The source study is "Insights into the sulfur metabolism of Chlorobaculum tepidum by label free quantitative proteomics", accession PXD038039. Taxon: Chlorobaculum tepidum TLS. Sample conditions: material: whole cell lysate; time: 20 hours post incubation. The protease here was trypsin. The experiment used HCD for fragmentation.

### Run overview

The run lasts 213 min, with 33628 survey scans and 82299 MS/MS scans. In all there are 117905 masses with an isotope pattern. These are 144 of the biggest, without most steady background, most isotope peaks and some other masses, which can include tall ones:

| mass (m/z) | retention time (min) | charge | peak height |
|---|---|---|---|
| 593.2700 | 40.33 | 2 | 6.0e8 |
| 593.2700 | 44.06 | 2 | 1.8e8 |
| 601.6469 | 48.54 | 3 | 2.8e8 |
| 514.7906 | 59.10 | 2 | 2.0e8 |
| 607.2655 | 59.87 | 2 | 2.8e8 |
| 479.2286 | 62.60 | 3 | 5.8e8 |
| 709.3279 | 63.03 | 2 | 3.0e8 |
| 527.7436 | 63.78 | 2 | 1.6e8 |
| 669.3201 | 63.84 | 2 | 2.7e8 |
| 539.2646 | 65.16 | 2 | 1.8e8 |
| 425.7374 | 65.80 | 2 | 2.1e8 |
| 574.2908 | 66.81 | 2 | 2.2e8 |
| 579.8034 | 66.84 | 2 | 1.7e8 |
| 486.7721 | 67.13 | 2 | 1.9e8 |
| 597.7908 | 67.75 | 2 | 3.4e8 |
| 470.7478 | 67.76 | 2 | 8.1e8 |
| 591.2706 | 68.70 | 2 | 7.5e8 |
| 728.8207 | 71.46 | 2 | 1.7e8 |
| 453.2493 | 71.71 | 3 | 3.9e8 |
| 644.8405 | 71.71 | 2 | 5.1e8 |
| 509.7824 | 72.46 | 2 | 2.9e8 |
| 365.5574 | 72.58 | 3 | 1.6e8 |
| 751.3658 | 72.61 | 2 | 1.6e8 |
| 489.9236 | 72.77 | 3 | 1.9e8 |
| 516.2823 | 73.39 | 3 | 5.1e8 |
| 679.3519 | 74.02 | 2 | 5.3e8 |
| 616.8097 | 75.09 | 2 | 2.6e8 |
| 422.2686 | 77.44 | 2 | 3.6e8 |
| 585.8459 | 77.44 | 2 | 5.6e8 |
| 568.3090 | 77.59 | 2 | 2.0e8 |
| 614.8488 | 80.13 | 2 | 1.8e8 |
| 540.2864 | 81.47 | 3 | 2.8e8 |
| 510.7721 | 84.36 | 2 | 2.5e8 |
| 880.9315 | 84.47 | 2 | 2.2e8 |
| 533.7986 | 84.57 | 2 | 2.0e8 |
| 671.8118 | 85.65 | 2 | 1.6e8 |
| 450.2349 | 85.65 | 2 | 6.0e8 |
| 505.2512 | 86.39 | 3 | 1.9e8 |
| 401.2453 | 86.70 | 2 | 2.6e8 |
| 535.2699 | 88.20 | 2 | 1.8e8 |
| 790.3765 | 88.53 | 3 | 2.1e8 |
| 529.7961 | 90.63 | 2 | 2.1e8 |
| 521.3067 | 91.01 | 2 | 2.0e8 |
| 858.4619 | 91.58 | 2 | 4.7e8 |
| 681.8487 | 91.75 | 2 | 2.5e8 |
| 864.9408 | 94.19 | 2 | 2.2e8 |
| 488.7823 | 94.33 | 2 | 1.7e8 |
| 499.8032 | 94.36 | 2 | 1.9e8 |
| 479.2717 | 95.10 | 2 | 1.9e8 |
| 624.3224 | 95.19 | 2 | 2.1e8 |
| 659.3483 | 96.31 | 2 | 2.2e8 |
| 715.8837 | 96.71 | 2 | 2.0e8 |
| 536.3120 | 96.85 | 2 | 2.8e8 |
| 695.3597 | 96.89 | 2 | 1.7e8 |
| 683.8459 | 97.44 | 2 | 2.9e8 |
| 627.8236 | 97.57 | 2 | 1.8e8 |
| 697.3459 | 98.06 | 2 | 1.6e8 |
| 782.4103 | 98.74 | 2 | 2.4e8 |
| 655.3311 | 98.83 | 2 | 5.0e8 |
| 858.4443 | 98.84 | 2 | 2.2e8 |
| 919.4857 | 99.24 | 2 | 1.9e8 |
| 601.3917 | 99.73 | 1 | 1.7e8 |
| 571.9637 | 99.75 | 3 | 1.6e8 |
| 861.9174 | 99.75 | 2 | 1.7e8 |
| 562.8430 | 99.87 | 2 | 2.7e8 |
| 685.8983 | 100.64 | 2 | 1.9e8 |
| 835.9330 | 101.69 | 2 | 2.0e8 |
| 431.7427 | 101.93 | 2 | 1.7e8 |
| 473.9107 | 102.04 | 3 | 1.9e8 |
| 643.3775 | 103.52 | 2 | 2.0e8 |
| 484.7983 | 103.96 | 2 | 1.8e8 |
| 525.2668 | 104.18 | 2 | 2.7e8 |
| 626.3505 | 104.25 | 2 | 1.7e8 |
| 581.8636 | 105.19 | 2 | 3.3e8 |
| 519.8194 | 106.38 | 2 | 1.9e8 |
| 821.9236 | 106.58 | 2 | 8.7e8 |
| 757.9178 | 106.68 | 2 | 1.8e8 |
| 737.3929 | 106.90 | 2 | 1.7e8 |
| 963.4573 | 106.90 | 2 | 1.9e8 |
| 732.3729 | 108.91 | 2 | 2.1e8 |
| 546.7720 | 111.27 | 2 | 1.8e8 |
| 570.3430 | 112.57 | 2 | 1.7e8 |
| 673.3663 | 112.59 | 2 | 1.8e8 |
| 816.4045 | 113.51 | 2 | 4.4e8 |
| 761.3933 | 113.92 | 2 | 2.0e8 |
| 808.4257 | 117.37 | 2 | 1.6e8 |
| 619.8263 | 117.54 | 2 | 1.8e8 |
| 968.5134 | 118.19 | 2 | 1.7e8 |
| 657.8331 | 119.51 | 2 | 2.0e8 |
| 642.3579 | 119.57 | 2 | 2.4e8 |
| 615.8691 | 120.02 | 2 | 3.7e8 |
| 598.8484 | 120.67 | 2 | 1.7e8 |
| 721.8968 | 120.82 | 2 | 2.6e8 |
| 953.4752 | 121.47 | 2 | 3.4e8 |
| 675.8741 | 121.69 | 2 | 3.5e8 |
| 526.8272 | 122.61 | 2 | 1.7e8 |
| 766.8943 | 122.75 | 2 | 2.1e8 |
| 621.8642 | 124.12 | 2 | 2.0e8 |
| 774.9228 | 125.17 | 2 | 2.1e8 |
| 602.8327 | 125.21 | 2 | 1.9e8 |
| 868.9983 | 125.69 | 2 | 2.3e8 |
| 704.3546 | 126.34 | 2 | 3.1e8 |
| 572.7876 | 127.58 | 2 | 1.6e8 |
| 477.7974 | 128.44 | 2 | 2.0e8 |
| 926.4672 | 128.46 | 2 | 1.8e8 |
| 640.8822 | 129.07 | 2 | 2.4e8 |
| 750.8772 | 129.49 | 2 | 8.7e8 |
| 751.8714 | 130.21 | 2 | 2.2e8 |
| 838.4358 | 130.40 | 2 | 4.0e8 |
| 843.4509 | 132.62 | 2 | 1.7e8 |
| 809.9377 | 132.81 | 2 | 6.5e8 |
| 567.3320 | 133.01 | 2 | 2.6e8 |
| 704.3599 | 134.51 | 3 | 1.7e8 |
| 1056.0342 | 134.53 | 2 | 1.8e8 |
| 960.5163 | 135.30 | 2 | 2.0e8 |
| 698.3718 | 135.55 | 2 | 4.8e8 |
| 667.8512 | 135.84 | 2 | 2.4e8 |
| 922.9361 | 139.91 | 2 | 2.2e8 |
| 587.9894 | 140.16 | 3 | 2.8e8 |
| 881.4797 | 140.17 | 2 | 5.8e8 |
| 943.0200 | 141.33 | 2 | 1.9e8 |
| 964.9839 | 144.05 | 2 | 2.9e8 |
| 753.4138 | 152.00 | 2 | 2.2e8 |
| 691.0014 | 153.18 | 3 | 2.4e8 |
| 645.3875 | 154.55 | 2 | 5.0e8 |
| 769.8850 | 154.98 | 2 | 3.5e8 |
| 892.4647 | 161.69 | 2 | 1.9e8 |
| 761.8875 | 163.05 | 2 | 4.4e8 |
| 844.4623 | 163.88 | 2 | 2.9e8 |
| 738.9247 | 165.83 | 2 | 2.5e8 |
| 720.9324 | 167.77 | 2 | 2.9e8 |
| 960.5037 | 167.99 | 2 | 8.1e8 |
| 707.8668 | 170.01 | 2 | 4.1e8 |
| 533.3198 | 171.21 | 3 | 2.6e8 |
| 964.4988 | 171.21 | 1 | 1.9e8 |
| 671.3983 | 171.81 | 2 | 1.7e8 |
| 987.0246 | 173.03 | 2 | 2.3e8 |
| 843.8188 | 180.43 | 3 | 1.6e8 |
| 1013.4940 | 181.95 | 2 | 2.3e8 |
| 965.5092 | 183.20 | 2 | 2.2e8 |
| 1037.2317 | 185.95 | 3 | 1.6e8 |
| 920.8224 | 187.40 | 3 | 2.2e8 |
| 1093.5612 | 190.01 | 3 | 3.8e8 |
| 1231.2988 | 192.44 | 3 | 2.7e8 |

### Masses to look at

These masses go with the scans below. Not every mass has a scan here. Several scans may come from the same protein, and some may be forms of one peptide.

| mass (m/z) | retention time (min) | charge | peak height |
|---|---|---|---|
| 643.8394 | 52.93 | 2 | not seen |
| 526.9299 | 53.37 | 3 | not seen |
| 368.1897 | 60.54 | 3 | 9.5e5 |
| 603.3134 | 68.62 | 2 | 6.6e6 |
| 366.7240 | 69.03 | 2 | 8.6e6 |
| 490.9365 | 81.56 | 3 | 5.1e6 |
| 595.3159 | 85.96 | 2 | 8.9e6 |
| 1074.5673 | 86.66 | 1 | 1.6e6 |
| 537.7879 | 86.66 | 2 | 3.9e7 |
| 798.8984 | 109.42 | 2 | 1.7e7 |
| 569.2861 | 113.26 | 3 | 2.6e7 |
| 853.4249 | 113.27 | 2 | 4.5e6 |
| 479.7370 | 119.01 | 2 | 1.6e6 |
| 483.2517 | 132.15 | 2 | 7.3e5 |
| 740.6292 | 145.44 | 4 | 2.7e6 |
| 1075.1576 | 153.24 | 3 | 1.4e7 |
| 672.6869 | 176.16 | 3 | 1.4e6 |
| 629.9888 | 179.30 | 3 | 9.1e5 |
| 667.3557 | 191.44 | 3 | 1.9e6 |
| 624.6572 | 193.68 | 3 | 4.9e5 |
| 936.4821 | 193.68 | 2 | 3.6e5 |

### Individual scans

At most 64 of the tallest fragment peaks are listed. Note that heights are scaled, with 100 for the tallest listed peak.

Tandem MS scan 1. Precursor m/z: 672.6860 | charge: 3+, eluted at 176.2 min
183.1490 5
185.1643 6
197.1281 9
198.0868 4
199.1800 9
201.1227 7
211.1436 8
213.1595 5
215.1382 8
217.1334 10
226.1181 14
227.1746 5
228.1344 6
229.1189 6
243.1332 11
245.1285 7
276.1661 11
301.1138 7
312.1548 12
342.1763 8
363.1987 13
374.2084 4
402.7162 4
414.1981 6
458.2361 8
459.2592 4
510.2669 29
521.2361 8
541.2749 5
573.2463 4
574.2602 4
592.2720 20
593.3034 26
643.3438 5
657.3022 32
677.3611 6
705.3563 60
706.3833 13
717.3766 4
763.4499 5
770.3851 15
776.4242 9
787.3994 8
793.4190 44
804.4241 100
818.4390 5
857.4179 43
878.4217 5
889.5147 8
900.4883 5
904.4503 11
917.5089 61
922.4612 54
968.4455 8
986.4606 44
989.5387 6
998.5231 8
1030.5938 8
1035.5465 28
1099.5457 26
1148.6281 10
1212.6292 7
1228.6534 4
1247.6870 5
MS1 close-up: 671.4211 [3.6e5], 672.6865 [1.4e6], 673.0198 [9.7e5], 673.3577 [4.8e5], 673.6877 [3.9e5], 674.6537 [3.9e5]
Fragment assignments: IV-CO internal 185.1643, IL-CO internal 199.1800, SL internal 201.1227, IV internal 213.1595, LE-CO internal 215.1382, IL internal 227.1746, LE internal 243.1332, y(2) 276.1661, NDA internal 301.1138, y(3) 363.1987, b(7)++ 402.7162, NDAI internal 414.1981, b(8)++ 459.2592, y(4) 510.2669, b(4) 521.2361, y(9)-H2O++ 541.2749, b(5)-H2O 574.2602, b(5) 592.2720, y(5)-CH4SO 593.3034, y(5) 657.3022, a(6) 677.3611, b(6) 705.3563, y(6)-CH4SO 706.3833, y(6) 770.3851, a(7) 776.4242, b(7)-NH3 787.3994, y(7)-CH4SO 793.4190, b(7) 804.4241, y(7) 857.4179, a(8) 889.5147, b(8)-NH3 900.4883, b(8) 917.5089, y(8)-CH4SO 922.4612, y(8)-H2O 968.4455, y(8) 986.4606, b(9) 1030.5938, y(9)-CH4SO 1035.5465, y(9) 1099.5457, y(10)-CH4SO 1148.6281, y(10) 1212.6292, b(11)-H2O 1228.6534
Peptide matches:
1) KYNDAIVILESLM(ox)FSTR (high, 99%)
From: Outer membrane lipoprotein BamD-like domain-containing protein (CT0017, Q8KGF1)

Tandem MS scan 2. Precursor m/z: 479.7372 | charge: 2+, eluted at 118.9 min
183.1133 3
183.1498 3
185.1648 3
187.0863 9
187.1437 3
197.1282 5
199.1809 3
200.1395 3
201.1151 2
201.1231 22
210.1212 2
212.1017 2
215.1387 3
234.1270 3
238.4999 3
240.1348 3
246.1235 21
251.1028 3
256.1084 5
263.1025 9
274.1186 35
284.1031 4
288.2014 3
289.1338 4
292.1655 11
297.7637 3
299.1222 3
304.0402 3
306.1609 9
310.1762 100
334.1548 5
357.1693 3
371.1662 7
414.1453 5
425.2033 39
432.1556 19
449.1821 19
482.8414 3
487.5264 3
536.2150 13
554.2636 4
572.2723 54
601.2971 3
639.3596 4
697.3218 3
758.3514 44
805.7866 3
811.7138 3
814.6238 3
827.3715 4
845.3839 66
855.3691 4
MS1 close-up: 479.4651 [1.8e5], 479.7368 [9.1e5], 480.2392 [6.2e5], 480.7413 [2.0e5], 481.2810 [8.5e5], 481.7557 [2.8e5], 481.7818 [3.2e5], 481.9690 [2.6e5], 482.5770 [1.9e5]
Fragment assignments: b(2)-H2O 183.1133, b(2) 201.1231, SW-CO internal 246.1235, SW-H2O internal 256.1084, FD internal 263.1025, SW internal 274.1186, y(2)-H2O 292.1655, WF-CO internal 306.1609, y(2) 310.1762, WF internal 334.1548, y(5)-NH3++ 371.1662, y(3) 425.2033, WFD internal 449.1821, SWFD internal 536.2150, y(4)-H2O 554.2636, y(4) 572.2723, y(5) 758.3514, y(6)-H2O 827.3715, y(6) 845.3839
Peptide matches:
1) LSWFDYK (high, 99%)
From: YbaK/aminoacyl-tRNA synthetase-associated domain-containing protein (CT1883, Q8KBA6)

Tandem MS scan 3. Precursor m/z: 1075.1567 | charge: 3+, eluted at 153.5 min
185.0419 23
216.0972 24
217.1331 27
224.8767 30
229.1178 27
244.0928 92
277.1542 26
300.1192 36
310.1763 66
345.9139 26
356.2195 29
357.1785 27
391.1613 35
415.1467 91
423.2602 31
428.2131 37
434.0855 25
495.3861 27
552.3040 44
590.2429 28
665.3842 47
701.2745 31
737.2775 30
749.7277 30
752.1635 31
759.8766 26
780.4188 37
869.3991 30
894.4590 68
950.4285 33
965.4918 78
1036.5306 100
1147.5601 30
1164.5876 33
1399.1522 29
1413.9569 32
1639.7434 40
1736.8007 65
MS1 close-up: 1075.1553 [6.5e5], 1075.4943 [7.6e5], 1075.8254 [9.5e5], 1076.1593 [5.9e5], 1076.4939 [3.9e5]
Fragment assignments: NE-CO internal 216.0972, LD internal 229.1178, NE internal 244.0928, YL internal 277.1542, PSD internal 300.1192, y(2) 310.1763, LEL internal 356.2195, INE internal 357.1785, NEF internal 391.1613, PSDD internal 415.1467, y(3) 423.2602, b(4) 428.2131, y(4) 552.3040, y(5) 665.3842, y(6) 780.4188, y(7) 894.4590, y(17)++ 950.4285, y(8) 965.4918, y(9) 1036.5306, y(10)-NH3 1147.5601, y(10) 1164.5876, y(15) 1639.7434, y(16) 1736.8007
Peptide matches:
1) AINEFETYLDQYPSDDSAQAANDLELYK (fairly high, 90%)
From: Outer membrane lipoprotein BamD-like domain-containing protein (CT0017, Q8KGF1)

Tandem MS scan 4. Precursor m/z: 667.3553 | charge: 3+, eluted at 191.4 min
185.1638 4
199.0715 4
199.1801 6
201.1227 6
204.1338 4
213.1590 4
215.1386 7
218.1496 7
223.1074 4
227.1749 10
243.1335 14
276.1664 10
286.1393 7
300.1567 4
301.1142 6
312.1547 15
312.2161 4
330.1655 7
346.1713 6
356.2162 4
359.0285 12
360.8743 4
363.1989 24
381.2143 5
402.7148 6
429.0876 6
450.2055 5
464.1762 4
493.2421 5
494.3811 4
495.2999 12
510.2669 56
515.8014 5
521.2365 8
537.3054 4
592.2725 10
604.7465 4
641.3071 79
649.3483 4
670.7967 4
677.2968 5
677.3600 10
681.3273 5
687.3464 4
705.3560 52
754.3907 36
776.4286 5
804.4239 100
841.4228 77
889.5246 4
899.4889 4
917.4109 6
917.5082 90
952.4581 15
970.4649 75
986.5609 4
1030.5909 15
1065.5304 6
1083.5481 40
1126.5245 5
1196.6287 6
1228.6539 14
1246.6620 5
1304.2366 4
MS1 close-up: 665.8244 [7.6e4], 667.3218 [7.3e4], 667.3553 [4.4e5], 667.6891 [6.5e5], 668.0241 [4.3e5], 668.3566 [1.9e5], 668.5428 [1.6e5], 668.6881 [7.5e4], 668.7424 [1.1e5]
Relative to scan 1, this peptide measures about 15.99 Da lighter. Shared peaks include that scan's b(6), b(7), b(7)++, b(8), b(9), y(2), y(3) and y(4). Moved by the same mass: that scan's y(5) to 641.3071, y(6) to 754.3907, y(7) to 841.4228, y(8) to 970.4649, y(9) to 1083.5481.
Fragment assignments: IV-CO internal 185.1638, IL-CO internal 199.1801, SL internal 201.1227, IV internal 213.1590, LE-CO internal 215.1386, IL internal 227.1749, LE internal 243.1335, y(2) 276.1664, DAI internal 300.1567, NDA internal 301.1142, y(5)-H2O++ 312.1547, LES internal 330.1655, y(3)-NH3 346.1713, ILE internal 356.2162, y(3) 363.1989, b(7)++ 402.7148, YNDA internal 464.1762, y(4)-NH3 493.2421, y(4) 510.2669, b(9)++ 515.8014, b(4) 521.2365, b(5) 592.2725, y(5) 641.3071, a(6) 677.3600, b(6)-H2O 687.3464, b(6) 705.3560, y(6) 754.3907, a(7) 776.4286, b(7) 804.4239, y(7) 841.4228, b(8) 917.5082, y(8)-H2O 952.4581, y(8) 970.4649, b(9) 1030.5909, y(9)-H2O 1065.5304, y(9) 1083.5481, y(10) 1196.6287, b(11)-H2O 1228.6539, b(11) 1246.6620
Peptide matches:
1) KYNDAIVILESLMFSTR (high, 99%)
From: Outer membrane lipoprotein BamD-like domain-containing protein (CT0017, Q8KGF1)

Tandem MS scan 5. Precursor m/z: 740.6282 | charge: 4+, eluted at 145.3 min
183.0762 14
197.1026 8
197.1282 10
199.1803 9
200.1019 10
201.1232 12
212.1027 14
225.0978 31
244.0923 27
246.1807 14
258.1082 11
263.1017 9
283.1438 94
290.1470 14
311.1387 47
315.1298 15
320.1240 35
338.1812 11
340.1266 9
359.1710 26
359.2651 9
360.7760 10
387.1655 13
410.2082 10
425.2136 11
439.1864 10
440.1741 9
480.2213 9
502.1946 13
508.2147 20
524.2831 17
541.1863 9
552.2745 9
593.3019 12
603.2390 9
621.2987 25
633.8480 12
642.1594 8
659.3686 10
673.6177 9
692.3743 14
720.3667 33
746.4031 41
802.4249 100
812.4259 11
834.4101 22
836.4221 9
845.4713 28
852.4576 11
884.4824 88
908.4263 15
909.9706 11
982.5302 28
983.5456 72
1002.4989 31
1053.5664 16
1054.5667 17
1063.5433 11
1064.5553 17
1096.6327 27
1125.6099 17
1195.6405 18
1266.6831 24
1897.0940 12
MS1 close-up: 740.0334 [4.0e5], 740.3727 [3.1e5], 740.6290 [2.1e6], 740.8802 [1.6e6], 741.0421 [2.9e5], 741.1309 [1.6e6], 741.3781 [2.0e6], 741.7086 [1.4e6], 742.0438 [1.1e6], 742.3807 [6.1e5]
Fragment assignments: y(2) 246.1807, a(2) 283.1438, b(2) 311.1387, AQD internal 315.1298, ISH internal 338.1812, y(3) 359.2651, b(3) 410.2082, ISHS internal 425.2136, y(13)++ 633.8480, y(6) 659.3686, y(7) 746.4031, b(7) 834.4101, y(8) 845.4713, y(9) 982.5302, b(9) 1002.4989, y(10) 1053.5664, y(10) iso1 1054.5667, y(21)++ 1063.5433, y(12) 1195.6405, y(13) 1266.6831
Peptide matches:
1) YFVISHSPAYTAQDIAAAAHVSGNELVK (fairly high, 90%)
From: YbaK/aminoacyl-tRNA synthetase-associated domain-containing protein (CT1883, Q8KBA6)
Further peaks fit a co-eluting peptide: EAGFDVPGESHIVPVVLGEDR (3+), giving b(3) 258.1082, y(2) 290.1470, y(8) 884.4824, y(9) 983.5456, y(10) 1096.6327

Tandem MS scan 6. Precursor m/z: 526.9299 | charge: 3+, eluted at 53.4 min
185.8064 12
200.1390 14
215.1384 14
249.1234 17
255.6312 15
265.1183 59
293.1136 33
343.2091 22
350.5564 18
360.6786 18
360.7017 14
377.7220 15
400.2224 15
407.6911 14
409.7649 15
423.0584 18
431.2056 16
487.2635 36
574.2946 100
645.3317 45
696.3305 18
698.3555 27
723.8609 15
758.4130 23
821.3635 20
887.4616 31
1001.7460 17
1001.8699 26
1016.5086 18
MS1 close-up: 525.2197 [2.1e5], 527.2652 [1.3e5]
Fragment assignments: AK internal 200.1390, a(2) 265.1183, b(2) 293.1136, y(3) 343.2091, EAAK internal 400.2224, y(5) 487.2635, y(6) 574.2946, y(7) 645.3317, y(8) 758.4130, b(7) 821.3635, y(9) 887.4616, y(10) 1016.5086
Peptide matches:
1) YEAAKEELASGSPAR (high, 99%)
From: Outer membrane lipoprotein BamD-like domain-containing protein (CT0017, Q8KGF1)

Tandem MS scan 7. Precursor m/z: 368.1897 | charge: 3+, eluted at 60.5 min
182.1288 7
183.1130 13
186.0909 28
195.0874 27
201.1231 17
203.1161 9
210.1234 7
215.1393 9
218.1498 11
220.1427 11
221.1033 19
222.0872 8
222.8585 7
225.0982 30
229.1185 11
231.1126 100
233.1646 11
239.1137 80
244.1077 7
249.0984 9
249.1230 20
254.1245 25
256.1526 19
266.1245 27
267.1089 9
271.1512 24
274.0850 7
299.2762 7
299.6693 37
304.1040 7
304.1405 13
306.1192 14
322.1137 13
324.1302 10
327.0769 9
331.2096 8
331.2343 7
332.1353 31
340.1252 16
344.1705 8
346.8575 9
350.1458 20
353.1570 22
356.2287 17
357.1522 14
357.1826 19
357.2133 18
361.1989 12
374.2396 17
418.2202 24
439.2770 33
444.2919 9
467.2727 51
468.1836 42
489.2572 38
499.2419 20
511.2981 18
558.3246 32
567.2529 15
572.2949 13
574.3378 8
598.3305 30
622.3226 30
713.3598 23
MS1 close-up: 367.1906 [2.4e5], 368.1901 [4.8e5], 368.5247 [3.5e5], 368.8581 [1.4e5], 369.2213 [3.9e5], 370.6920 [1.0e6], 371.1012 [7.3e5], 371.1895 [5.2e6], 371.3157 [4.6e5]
Fragment assignments: a(2) 249.1230, y(4)++ 256.1526, y(5)++ 299.6693, y(3)-H2O 356.2287, y(6)++ 357.1826, y(3)-NH3 357.2133, y(3) 374.2396, y(4) 511.2981, y(5) 598.3305, y(6) 713.3598
Peptide matches:
1) EFLDSHQVK (high, 98%)
From: YbaK/aminoacyl-tRNA synthetase-associated domain-containing protein (CT1883, Q8KBA6)

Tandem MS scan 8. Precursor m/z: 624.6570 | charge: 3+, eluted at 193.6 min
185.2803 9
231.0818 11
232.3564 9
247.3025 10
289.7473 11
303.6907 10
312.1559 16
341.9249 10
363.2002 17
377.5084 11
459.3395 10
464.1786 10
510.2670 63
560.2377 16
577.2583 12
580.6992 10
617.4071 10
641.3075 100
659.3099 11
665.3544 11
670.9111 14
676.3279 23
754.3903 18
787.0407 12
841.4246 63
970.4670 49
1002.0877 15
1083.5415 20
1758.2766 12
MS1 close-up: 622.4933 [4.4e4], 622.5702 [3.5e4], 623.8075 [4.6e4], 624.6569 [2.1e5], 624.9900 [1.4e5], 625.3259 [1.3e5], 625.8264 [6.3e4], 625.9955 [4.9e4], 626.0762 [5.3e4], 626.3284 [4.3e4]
Compared with scan 4, the neutral mass is about 128.09 Da lighter. Shared peaks include that scan's y(3), y(4), y(5), y(6), y(7), y(8) and y(9). Shifted by that mass: that scan's b(5) to 464.1786 (b(4) here), b(6) to 577.2583 (b(5) here), b(7) to 676.3279 (b(6) here).
Fragment assignments: y(5)-H2O++ 312.1559, y(3) 363.2002, b(4) 464.1786, y(4) 510.2670, b(5)-NH3 560.2377, b(5) 577.2583, y(5) 641.3075, b(6)-NH3 659.3099, b(6) 676.3279, y(6) 754.3903, y(7) 841.4246, y(8) 970.4670, y(9) 1083.5415
Peptide matches:
1) YNDAIVILESLMFSTR (high, 99%)
From: Outer membrane lipoprotein BamD-like domain-containing protein (CT0017, Q8KGF1)

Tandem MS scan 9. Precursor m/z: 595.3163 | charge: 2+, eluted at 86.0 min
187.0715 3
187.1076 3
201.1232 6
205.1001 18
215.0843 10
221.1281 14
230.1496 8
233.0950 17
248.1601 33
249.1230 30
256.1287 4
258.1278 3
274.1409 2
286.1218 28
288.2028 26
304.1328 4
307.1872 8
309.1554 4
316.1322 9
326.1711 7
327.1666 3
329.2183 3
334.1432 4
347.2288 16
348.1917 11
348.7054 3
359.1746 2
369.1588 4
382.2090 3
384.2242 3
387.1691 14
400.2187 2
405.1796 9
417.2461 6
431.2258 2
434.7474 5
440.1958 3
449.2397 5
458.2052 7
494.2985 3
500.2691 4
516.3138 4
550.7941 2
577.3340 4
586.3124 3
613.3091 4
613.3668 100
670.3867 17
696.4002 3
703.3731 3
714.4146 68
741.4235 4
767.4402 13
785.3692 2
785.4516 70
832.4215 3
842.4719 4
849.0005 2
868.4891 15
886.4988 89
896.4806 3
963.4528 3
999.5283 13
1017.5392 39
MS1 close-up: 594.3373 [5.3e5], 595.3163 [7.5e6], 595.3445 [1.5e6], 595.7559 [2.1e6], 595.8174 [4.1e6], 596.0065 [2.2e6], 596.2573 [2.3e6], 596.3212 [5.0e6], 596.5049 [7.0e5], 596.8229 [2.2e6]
Fragment assignments: TM-CO internal 205.1001, TM-H2O internal 215.0843, TM internal 233.0950, TAT-H2O internal 256.1287, TAT internal 274.1409, b(3)-H2O 286.1218, y(2) 288.2028, b(3) 304.1328, y(5)++ 307.1872, TMT-H2O internal 316.1322, PVE internal 326.1711, TMT internal 334.1432, y(6)-H2O++ 348.7054, y(7)-H2O++ 384.2242, b(4)-H2O 387.1691, y(3)-NH3 400.2187, b(4) 405.1796, y(3) 417.2461, y(8)-H2O++ 434.7474, b(5)-H2O 458.2052, y(9)-H2O++ 500.2691, y(4) 516.3138, y(10)-H2O++ 550.7941, p-H2O++ 586.3124, y(5) 613.3668, y(6)-H2O 696.4002, y(6) 714.4146, y(7)-H2O 767.4402, y(7) 785.4516, y(8)-H2O 868.4891, y(8) 886.4988, y(9)-H2O 999.5283, y(9) 1017.5392
Peptide matches:
1) ATMTATPVELR (high, 99%)
From: Outer membrane lipoprotein BamD-like domain-containing protein (CT0017, Q8KGF1)

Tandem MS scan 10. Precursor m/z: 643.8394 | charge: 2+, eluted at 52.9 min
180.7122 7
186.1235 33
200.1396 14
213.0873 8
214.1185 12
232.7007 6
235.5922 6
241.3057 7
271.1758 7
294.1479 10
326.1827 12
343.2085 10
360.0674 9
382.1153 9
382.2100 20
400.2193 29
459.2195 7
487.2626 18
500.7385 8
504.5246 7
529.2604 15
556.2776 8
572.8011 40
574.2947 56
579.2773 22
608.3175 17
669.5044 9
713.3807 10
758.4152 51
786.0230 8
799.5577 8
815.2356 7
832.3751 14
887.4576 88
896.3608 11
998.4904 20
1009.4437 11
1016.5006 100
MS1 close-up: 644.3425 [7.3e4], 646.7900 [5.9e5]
Compared with scan 6, the neutral mass is about 292.10 Da lighter. Shared peaks include that scan's y(3), y(5), y(6), y(8), y(9) and y(10). Shifted by that mass: that scan's b(7) to 529.2604 (b(5) here).
Fragment assignments: AK internal 200.1396, b(3) 271.1758, y(3)-NH3 326.1827, y(3) 343.2085, b(4)-H2O 382.2100, b(4) 400.2193, y(5) 487.2626, b(5) 529.2604, y(6)-H2O 556.2776, y(11)++ 572.8011, y(6) 574.2947, y(12)++ 608.3175, b(7) 713.3807, y(8) 758.4152, y(9) 887.4576, y(10)-H2O 998.4904, y(10) 1016.5006
Peptide matches:
1) AAKEELASGSPAR (high, 99%)
From: Outer membrane lipoprotein BamD-like domain-containing protein (CT0017, Q8KGF1)

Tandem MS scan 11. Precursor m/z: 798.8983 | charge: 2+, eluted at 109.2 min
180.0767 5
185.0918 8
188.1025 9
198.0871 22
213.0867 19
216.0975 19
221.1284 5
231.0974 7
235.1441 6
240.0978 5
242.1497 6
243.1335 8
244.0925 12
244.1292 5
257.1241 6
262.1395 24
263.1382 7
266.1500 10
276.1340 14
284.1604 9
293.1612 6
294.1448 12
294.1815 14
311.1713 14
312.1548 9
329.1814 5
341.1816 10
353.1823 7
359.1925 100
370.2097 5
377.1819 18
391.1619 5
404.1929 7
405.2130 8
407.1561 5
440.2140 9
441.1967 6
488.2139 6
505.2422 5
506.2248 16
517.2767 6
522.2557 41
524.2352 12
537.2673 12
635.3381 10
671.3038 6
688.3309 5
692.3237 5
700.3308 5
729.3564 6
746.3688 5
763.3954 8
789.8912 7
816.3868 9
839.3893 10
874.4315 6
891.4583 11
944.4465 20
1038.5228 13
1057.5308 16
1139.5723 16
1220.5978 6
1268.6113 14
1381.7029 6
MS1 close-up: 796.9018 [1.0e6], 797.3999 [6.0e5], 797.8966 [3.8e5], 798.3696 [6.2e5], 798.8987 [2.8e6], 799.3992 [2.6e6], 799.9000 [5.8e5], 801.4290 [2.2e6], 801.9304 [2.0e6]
Fragment assignments: PD-CO internal 185.0918, a(2) 188.1025, b(2)-H2O 198.0871, PD internal 213.0867, b(2) 216.0975, ET internal 231.0974, QL internal 242.1497, IE internal 243.1335, y(2)-H2O 244.1292, QQ internal 257.1241, y(2) 262.1395, FQ internal 276.1340, b(3)-H2O 311.1713, b(3)-NH3 312.1548, b(3) 329.1814, y(3)-H2O 341.1816, y(3) 359.1925, QQL internal 370.2097, TFQ internal 377.1819, FQQ internal 404.1929, QLY internal 405.2130, b(4)-H2O 440.2140, b(4)-NH3 441.1967, TFQQ internal 505.2422, ETFQ internal 506.2248, FQQL internal 517.2767, y(4) 522.2557, y(5) 635.3381, b(6)-H2O 688.3309, y(6)-NH3 746.3688, y(6) 763.3954, p-H2O++ 789.8912, b(7)-H2O 816.3868, y(7)-NH3 874.4315, y(7) 891.4583, b(8)-H2O 944.4465, y(8) 1038.5228, b(9)-H2O 1057.5308, y(9) 1139.5723, b(10)-H2O 1220.5978, y(10) 1268.6113, y(11) 1381.7029
Peptide matches:
1) QSIETFQQLYPDK (high, 99%)
From: Outer membrane lipoprotein BamD-like domain-containing protein (CT0017, Q8KGF1)

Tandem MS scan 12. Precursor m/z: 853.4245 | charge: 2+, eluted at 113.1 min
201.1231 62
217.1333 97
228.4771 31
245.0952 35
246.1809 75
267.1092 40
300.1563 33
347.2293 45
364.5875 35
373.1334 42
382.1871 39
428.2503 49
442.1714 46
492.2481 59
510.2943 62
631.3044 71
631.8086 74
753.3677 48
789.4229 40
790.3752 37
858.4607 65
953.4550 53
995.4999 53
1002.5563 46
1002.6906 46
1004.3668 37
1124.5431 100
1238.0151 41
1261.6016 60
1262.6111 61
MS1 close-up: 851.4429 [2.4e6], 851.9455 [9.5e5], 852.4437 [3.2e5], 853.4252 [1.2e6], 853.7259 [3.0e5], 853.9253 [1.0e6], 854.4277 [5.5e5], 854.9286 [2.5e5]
Fragment assignments: b(2) 201.1231, y(2) 246.1809, y(3) 347.2293, DQE internal 373.1334, PFH internal 382.1871, y(4) 510.2943, y(10)++ 631.3044, y(10)++ iso1 631.8086, y(12)++ 753.3677, y(8) 995.4999, y(9) 1124.5431, y(10) 1261.6016, y(10) iso1 1262.6111
Peptide matches:
1) LSPFHELDQEYTVK (high, 99%)
From: Outer membrane lipoprotein BamD-like domain-containing protein (CT0017, Q8KGF1)

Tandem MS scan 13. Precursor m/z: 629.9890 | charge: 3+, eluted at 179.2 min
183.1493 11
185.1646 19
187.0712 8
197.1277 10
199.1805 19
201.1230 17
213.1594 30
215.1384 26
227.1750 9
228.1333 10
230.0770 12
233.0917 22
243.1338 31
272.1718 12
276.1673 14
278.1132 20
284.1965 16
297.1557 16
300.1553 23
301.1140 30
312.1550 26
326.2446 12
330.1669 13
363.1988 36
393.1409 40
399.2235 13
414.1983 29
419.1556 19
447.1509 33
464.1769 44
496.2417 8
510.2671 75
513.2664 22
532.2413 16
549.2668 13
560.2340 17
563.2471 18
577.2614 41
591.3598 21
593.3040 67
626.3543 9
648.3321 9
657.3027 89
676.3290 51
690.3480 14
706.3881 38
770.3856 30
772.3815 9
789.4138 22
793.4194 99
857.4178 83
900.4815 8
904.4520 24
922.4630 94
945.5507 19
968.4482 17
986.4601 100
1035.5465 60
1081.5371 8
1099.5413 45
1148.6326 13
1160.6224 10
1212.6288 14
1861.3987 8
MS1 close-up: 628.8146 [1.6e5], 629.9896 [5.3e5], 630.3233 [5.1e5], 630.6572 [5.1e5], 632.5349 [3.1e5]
Against scan 8, the neutral mass is about 16.00 Da heavier. Shared peaks include that scan's b(4), b(5), b(6), y(3) and y(4). Shifted by that mass: that scan's y(5) to 657.3027, y(6) to 770.3856, y(7) to 857.4178, y(8) to 986.4601, y(9) to 1099.5413.
Fragment assignments: IV-CO internal 185.1646, DA internal 187.0712, IL-CO internal 199.1805, SL internal 201.1230, IV internal 213.1594, LE-CO internal 215.1384, IL internal 227.1750, ND internal 230.0770, LE internal 243.1338, y(2) 276.1673, b(2) 278.1132, AIV internal 284.1965, DAI internal 300.1553, NDA internal 301.1140, LES-H2O internal 312.1550, IVI internal 326.2446, LES internal 330.1669, y(3) 363.1988, b(3) 393.1409, DAIV internal 399.2235, NDAI internal 414.1983, b(4)-NH3 447.1509, b(4) 464.1769, y(4) 510.2671, a(5) 549.2668, b(5)-NH3 560.2340, b(5) 577.2614, y(5)-CH4SO 593.3040, a(6) 648.3321, y(5) 657.3027, b(6) 676.3290, y(6)-CH4SO 706.3881, y(6) 770.3856, b(7)-NH3 772.3815, b(7) 789.4138, y(7)-CH4SO 793.4194, y(7) 857.4178, y(8)-CH4SO 922.4630, y(8)-H2O 968.4482, y(8) 986.4601, y(9)-CH4SO 1035.5465, y(9)-H2O 1081.5371, y(9) 1099.5413, y(10)-CH4SO 1148.6326, y(10) 1212.6288
Peptide matches:
1) YNDAIVILESLM(ox)FSTR (high, 99%)
From: Outer membrane lipoprotein BamD-like domain-containing protein (CT0017, Q8KGF1)

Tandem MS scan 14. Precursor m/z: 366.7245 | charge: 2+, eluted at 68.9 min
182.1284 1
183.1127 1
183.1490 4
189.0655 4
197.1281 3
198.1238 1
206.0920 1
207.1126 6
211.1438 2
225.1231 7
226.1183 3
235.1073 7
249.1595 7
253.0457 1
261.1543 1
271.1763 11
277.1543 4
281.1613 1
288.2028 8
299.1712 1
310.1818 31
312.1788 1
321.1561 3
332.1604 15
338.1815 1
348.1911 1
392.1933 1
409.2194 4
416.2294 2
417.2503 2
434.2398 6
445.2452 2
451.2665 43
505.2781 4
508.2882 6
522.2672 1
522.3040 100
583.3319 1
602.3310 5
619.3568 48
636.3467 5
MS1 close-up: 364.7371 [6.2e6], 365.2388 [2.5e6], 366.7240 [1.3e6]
Fragment assignments: nothing assigned
Peptide matches: no reliable match

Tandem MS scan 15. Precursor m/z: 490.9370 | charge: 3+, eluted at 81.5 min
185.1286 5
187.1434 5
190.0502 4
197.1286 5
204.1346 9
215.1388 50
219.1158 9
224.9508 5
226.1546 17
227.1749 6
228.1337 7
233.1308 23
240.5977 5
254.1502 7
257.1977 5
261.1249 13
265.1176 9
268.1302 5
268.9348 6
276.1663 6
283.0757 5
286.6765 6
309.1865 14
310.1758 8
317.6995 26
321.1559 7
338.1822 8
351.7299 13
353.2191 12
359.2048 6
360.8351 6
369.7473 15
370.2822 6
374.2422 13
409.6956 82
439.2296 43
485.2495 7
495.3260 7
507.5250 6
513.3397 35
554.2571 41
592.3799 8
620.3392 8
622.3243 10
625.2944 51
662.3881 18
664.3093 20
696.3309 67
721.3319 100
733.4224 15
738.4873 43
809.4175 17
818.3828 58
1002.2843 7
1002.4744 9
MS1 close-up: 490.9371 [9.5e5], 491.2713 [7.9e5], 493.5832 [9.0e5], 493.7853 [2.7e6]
Fragment assignments: b(2) 257.1977, y(2)-NH3 321.1559, y(2) 338.1822, y(3) 439.2296, y(4) 554.2571, y(5) 625.2944, b(5) 662.3881, y(6) 696.3309, y(7) 809.4175
Peptide matches:
1) KKEYILAADTYR (high, 99%)
From: Outer membrane lipoprotein BamD-like domain-containing protein (CT0017, Q8KGF1)

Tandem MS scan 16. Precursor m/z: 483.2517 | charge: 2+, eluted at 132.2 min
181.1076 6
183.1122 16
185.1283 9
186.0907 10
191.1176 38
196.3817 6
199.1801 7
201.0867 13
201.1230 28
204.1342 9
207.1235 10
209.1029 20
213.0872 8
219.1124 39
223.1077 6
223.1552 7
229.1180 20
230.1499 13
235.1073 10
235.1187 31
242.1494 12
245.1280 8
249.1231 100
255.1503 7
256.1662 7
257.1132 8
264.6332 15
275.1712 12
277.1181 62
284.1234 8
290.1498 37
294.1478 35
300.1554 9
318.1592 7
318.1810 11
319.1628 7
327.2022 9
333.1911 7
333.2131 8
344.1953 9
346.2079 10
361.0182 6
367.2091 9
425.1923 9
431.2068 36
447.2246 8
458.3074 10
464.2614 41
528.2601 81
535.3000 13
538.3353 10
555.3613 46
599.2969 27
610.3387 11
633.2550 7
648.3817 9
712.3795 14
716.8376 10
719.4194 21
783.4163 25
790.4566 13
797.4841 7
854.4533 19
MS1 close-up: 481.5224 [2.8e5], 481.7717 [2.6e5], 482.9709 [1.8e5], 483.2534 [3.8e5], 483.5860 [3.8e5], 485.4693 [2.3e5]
Fragment assignments: b(2)-H2O 183.1122, b(2) 201.1230, y(2) 204.1342, y(3) 319.1628, b(4) 447.2246
Peptide matches:
1) TVM(ox)VSIDGK (fairly high, 90%)
From: YbaK/aminoacyl-tRNA synthetase-associated domain-containing protein (CT1883, Q8KBA6)
Further peaks fit a co-eluting peptide: FEVAFAALAPHM(ox)K (3+), giving b(2) 277.1181, y(2) 294.1478, y(3) 431.2068, y(4) 528.2601, y(5) 599.2969, y(6) 712.3795, y(7) 783.4163, y(8) 854.4533

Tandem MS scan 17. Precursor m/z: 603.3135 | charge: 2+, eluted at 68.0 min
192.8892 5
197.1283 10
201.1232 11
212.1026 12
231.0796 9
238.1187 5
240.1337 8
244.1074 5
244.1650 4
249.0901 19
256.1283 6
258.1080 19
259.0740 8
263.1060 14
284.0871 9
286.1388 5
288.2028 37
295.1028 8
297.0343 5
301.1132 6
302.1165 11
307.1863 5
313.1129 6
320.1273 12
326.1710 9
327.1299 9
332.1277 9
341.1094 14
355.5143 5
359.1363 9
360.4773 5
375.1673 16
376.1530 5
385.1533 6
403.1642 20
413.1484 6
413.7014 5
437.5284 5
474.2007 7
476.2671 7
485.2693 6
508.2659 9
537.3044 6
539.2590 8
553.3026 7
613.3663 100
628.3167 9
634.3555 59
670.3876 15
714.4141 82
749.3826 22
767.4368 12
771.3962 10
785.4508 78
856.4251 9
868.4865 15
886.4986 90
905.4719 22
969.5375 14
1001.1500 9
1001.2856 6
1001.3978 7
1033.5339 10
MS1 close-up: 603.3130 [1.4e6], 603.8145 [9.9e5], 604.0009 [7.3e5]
Compared with scan 9, the neutral mass is about 15.99 Da heavier. Recurring here: scan 9's y(2), y(5), y(5)++, y(6), y(7) and y(8). Moved by the same mass: scan 9's b(3) to 320.1273, y(9) to 1033.5339.
Fragment assignments: PV internal 197.1283, TM(ox)-H2O internal 231.0796, TM(ox) internal 249.0901, b(3)-CH4SO 256.1283, y(2) 288.2028, b(3)-H2O 302.1165, y(5)++ 307.1863, b(3) 320.1273, PVE internal 326.1710, b(4)-H2O 403.1642, b(5)-H2O 474.2007, y(9)-H2O++ 508.2659, y(5) 613.3663, y(6) 714.4141, y(7)-H2O 767.4368, y(7) 785.4508, y(8)-H2O 868.4865, y(8) 886.4986, y(9)-CH4SO 969.5375, y(9) 1033.5339
Peptide matches:
1) ATM(ox)TATPVELR (high, 99%)
From: Outer membrane lipoprotein BamD-like domain-containing protein (CT0017, Q8KGF1)

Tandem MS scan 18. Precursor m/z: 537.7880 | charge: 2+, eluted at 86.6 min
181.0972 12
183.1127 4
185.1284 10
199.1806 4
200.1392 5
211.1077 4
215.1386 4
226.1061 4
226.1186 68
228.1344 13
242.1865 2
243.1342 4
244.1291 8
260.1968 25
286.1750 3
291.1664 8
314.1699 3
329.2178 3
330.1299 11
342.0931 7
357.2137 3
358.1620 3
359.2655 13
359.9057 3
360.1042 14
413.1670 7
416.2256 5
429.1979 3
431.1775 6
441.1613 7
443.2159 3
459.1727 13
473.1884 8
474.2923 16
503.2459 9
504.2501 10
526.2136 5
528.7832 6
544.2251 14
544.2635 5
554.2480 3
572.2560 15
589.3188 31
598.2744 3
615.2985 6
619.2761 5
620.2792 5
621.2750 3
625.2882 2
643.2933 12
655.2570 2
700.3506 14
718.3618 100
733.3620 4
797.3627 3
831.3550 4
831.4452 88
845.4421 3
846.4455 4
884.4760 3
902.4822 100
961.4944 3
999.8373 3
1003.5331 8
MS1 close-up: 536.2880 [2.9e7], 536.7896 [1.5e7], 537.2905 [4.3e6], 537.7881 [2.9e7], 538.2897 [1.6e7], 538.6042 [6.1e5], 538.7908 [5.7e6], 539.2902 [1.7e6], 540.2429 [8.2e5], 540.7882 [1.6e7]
Fragment assignments: AL internal 185.1284, LE-CO internal 215.1386, b(3)-H2O 226.1186, y(2)-H2O 242.1865, LE internal 243.1342, b(3) 244.1291, y(2) 260.1968, TAL internal 286.1750, ALE internal 314.1699, a(4) 329.2178, DDV internal 330.1299, EDD-H2O internal 342.0931, b(4) 357.2137, LED internal 358.1620, y(3) 359.2655, EDD internal 360.1042, y(7)++ 416.2256, ALED internal 429.1979, DDVL internal 443.2159, EDDV internal 459.1727, LEDD internal 473.1884, y(4) 474.2923, p-H2O++ 528.7832, y(5) 589.3188, y(6)-H2O 700.3506, y(6) 718.3618, b(8)-H2O 797.3627, y(7) 831.4452, y(8)-H2O 884.4760, y(8) 902.4822, y(9) 1003.5331
Peptide matches:
1) ATALEDDVLK (high, 99%)
From: Outer membrane lipoprotein BamD-like domain-containing protein (CT0017, Q8KGF1)

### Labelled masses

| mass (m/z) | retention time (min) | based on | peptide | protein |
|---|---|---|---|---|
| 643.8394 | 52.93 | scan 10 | AAKEELASGSPAR | Outer membrane lipoprotein BamD-like domain-containing protein (Q8KGF1) |
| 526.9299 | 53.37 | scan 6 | YEAAKEELASGSPAR | Outer membrane lipoprotein BamD-like domain-containing protein (Q8KGF1) |
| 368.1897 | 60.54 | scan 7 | EFLDSHQVK | YbaK/aminoacyl-tRNA synthetase-associated domain-containing protein (Q8KBA6) |
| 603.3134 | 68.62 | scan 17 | ATM(ox)TATPVELR | Outer membrane lipoprotein BamD-like domain-containing protein (Q8KGF1) |
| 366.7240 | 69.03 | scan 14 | unknown | - |
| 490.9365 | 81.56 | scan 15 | KKEYILAADTYR | Outer membrane lipoprotein BamD-like domain-containing protein (Q8KGF1) |
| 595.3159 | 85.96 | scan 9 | ATMTATPVELR | Outer membrane lipoprotein BamD-like domain-containing protein (Q8KGF1) |
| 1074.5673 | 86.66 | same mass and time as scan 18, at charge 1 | ATALEDDVLK | Outer membrane lipoprotein BamD-like domain-containing protein (Q8KGF1) |
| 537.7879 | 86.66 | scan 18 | ATALEDDVLK | Outer membrane lipoprotein BamD-like domain-containing protein (Q8KGF1) |
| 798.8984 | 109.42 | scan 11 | QSIETFQQLYPDK | Outer membrane lipoprotein BamD-like domain-containing protein (Q8KGF1) |
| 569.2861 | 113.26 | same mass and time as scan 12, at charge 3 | LSPFHELDQEYTVK | Outer membrane lipoprotein BamD-like domain-containing protein (Q8KGF1) |
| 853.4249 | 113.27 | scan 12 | LSPFHELDQEYTVK | Outer membrane lipoprotein BamD-like domain-containing protein (Q8KGF1) |
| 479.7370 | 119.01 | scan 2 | LSWFDYK | YbaK/aminoacyl-tRNA synthetase-associated domain-containing protein (Q8KBA6) |
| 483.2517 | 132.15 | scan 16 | TVM(ox)VSIDGK | YbaK/aminoacyl-tRNA synthetase-associated domain-containing protein (Q8KBA6) |
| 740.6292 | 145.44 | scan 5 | YFVISHSPAYTAQDIAAAAHVSGNELVK | YbaK/aminoacyl-tRNA synthetase-associated domain-containing protein (Q8KBA6) |
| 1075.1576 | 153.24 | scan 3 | AINEFETYLDQYPSDDSAQAANDLELYK | Outer membrane lipoprotein BamD-like domain-containing protein (Q8KGF1) |
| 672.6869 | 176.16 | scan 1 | KYNDAIVILESLM(ox)FSTR | Outer membrane lipoprotein BamD-like domain-containing protein (Q8KGF1) |
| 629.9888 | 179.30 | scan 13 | YNDAIVILESLM(ox)FSTR | Outer membrane lipoprotein BamD-like domain-containing protein (Q8KGF1) |
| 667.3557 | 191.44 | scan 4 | KYNDAIVILESLMFSTR | Outer membrane lipoprotein BamD-like domain-containing protein (Q8KGF1) |
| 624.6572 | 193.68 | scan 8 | YNDAIVILESLMFSTR | Outer membrane lipoprotein BamD-like domain-containing protein (Q8KGF1) |
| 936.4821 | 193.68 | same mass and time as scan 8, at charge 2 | YNDAIVILESLMFSTR | Outer membrane lipoprotein BamD-like domain-containing protein (Q8KGF1) |

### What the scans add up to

- Scans 1, 3, 4, 6, 8, 9, 10, 11, 12, 13, 15, 17 and 18: 10 peptides of Outer membrane lipoprotein BamD-like domain-containing protein (CT0017, Q8KGF1). These scans cover residues 108-118, 130-156, 165-176, 202-243, 259-273 and 345-357 of its 382 residues.
- Scans 2, 5, 7 and 16: 4 peptides of YbaK/aminoacyl-tRNA synthetase-associated domain-containing protein (CT1883, Q8KBA6). These scans cover residues 8-53 and 135-141 of its 155 residues.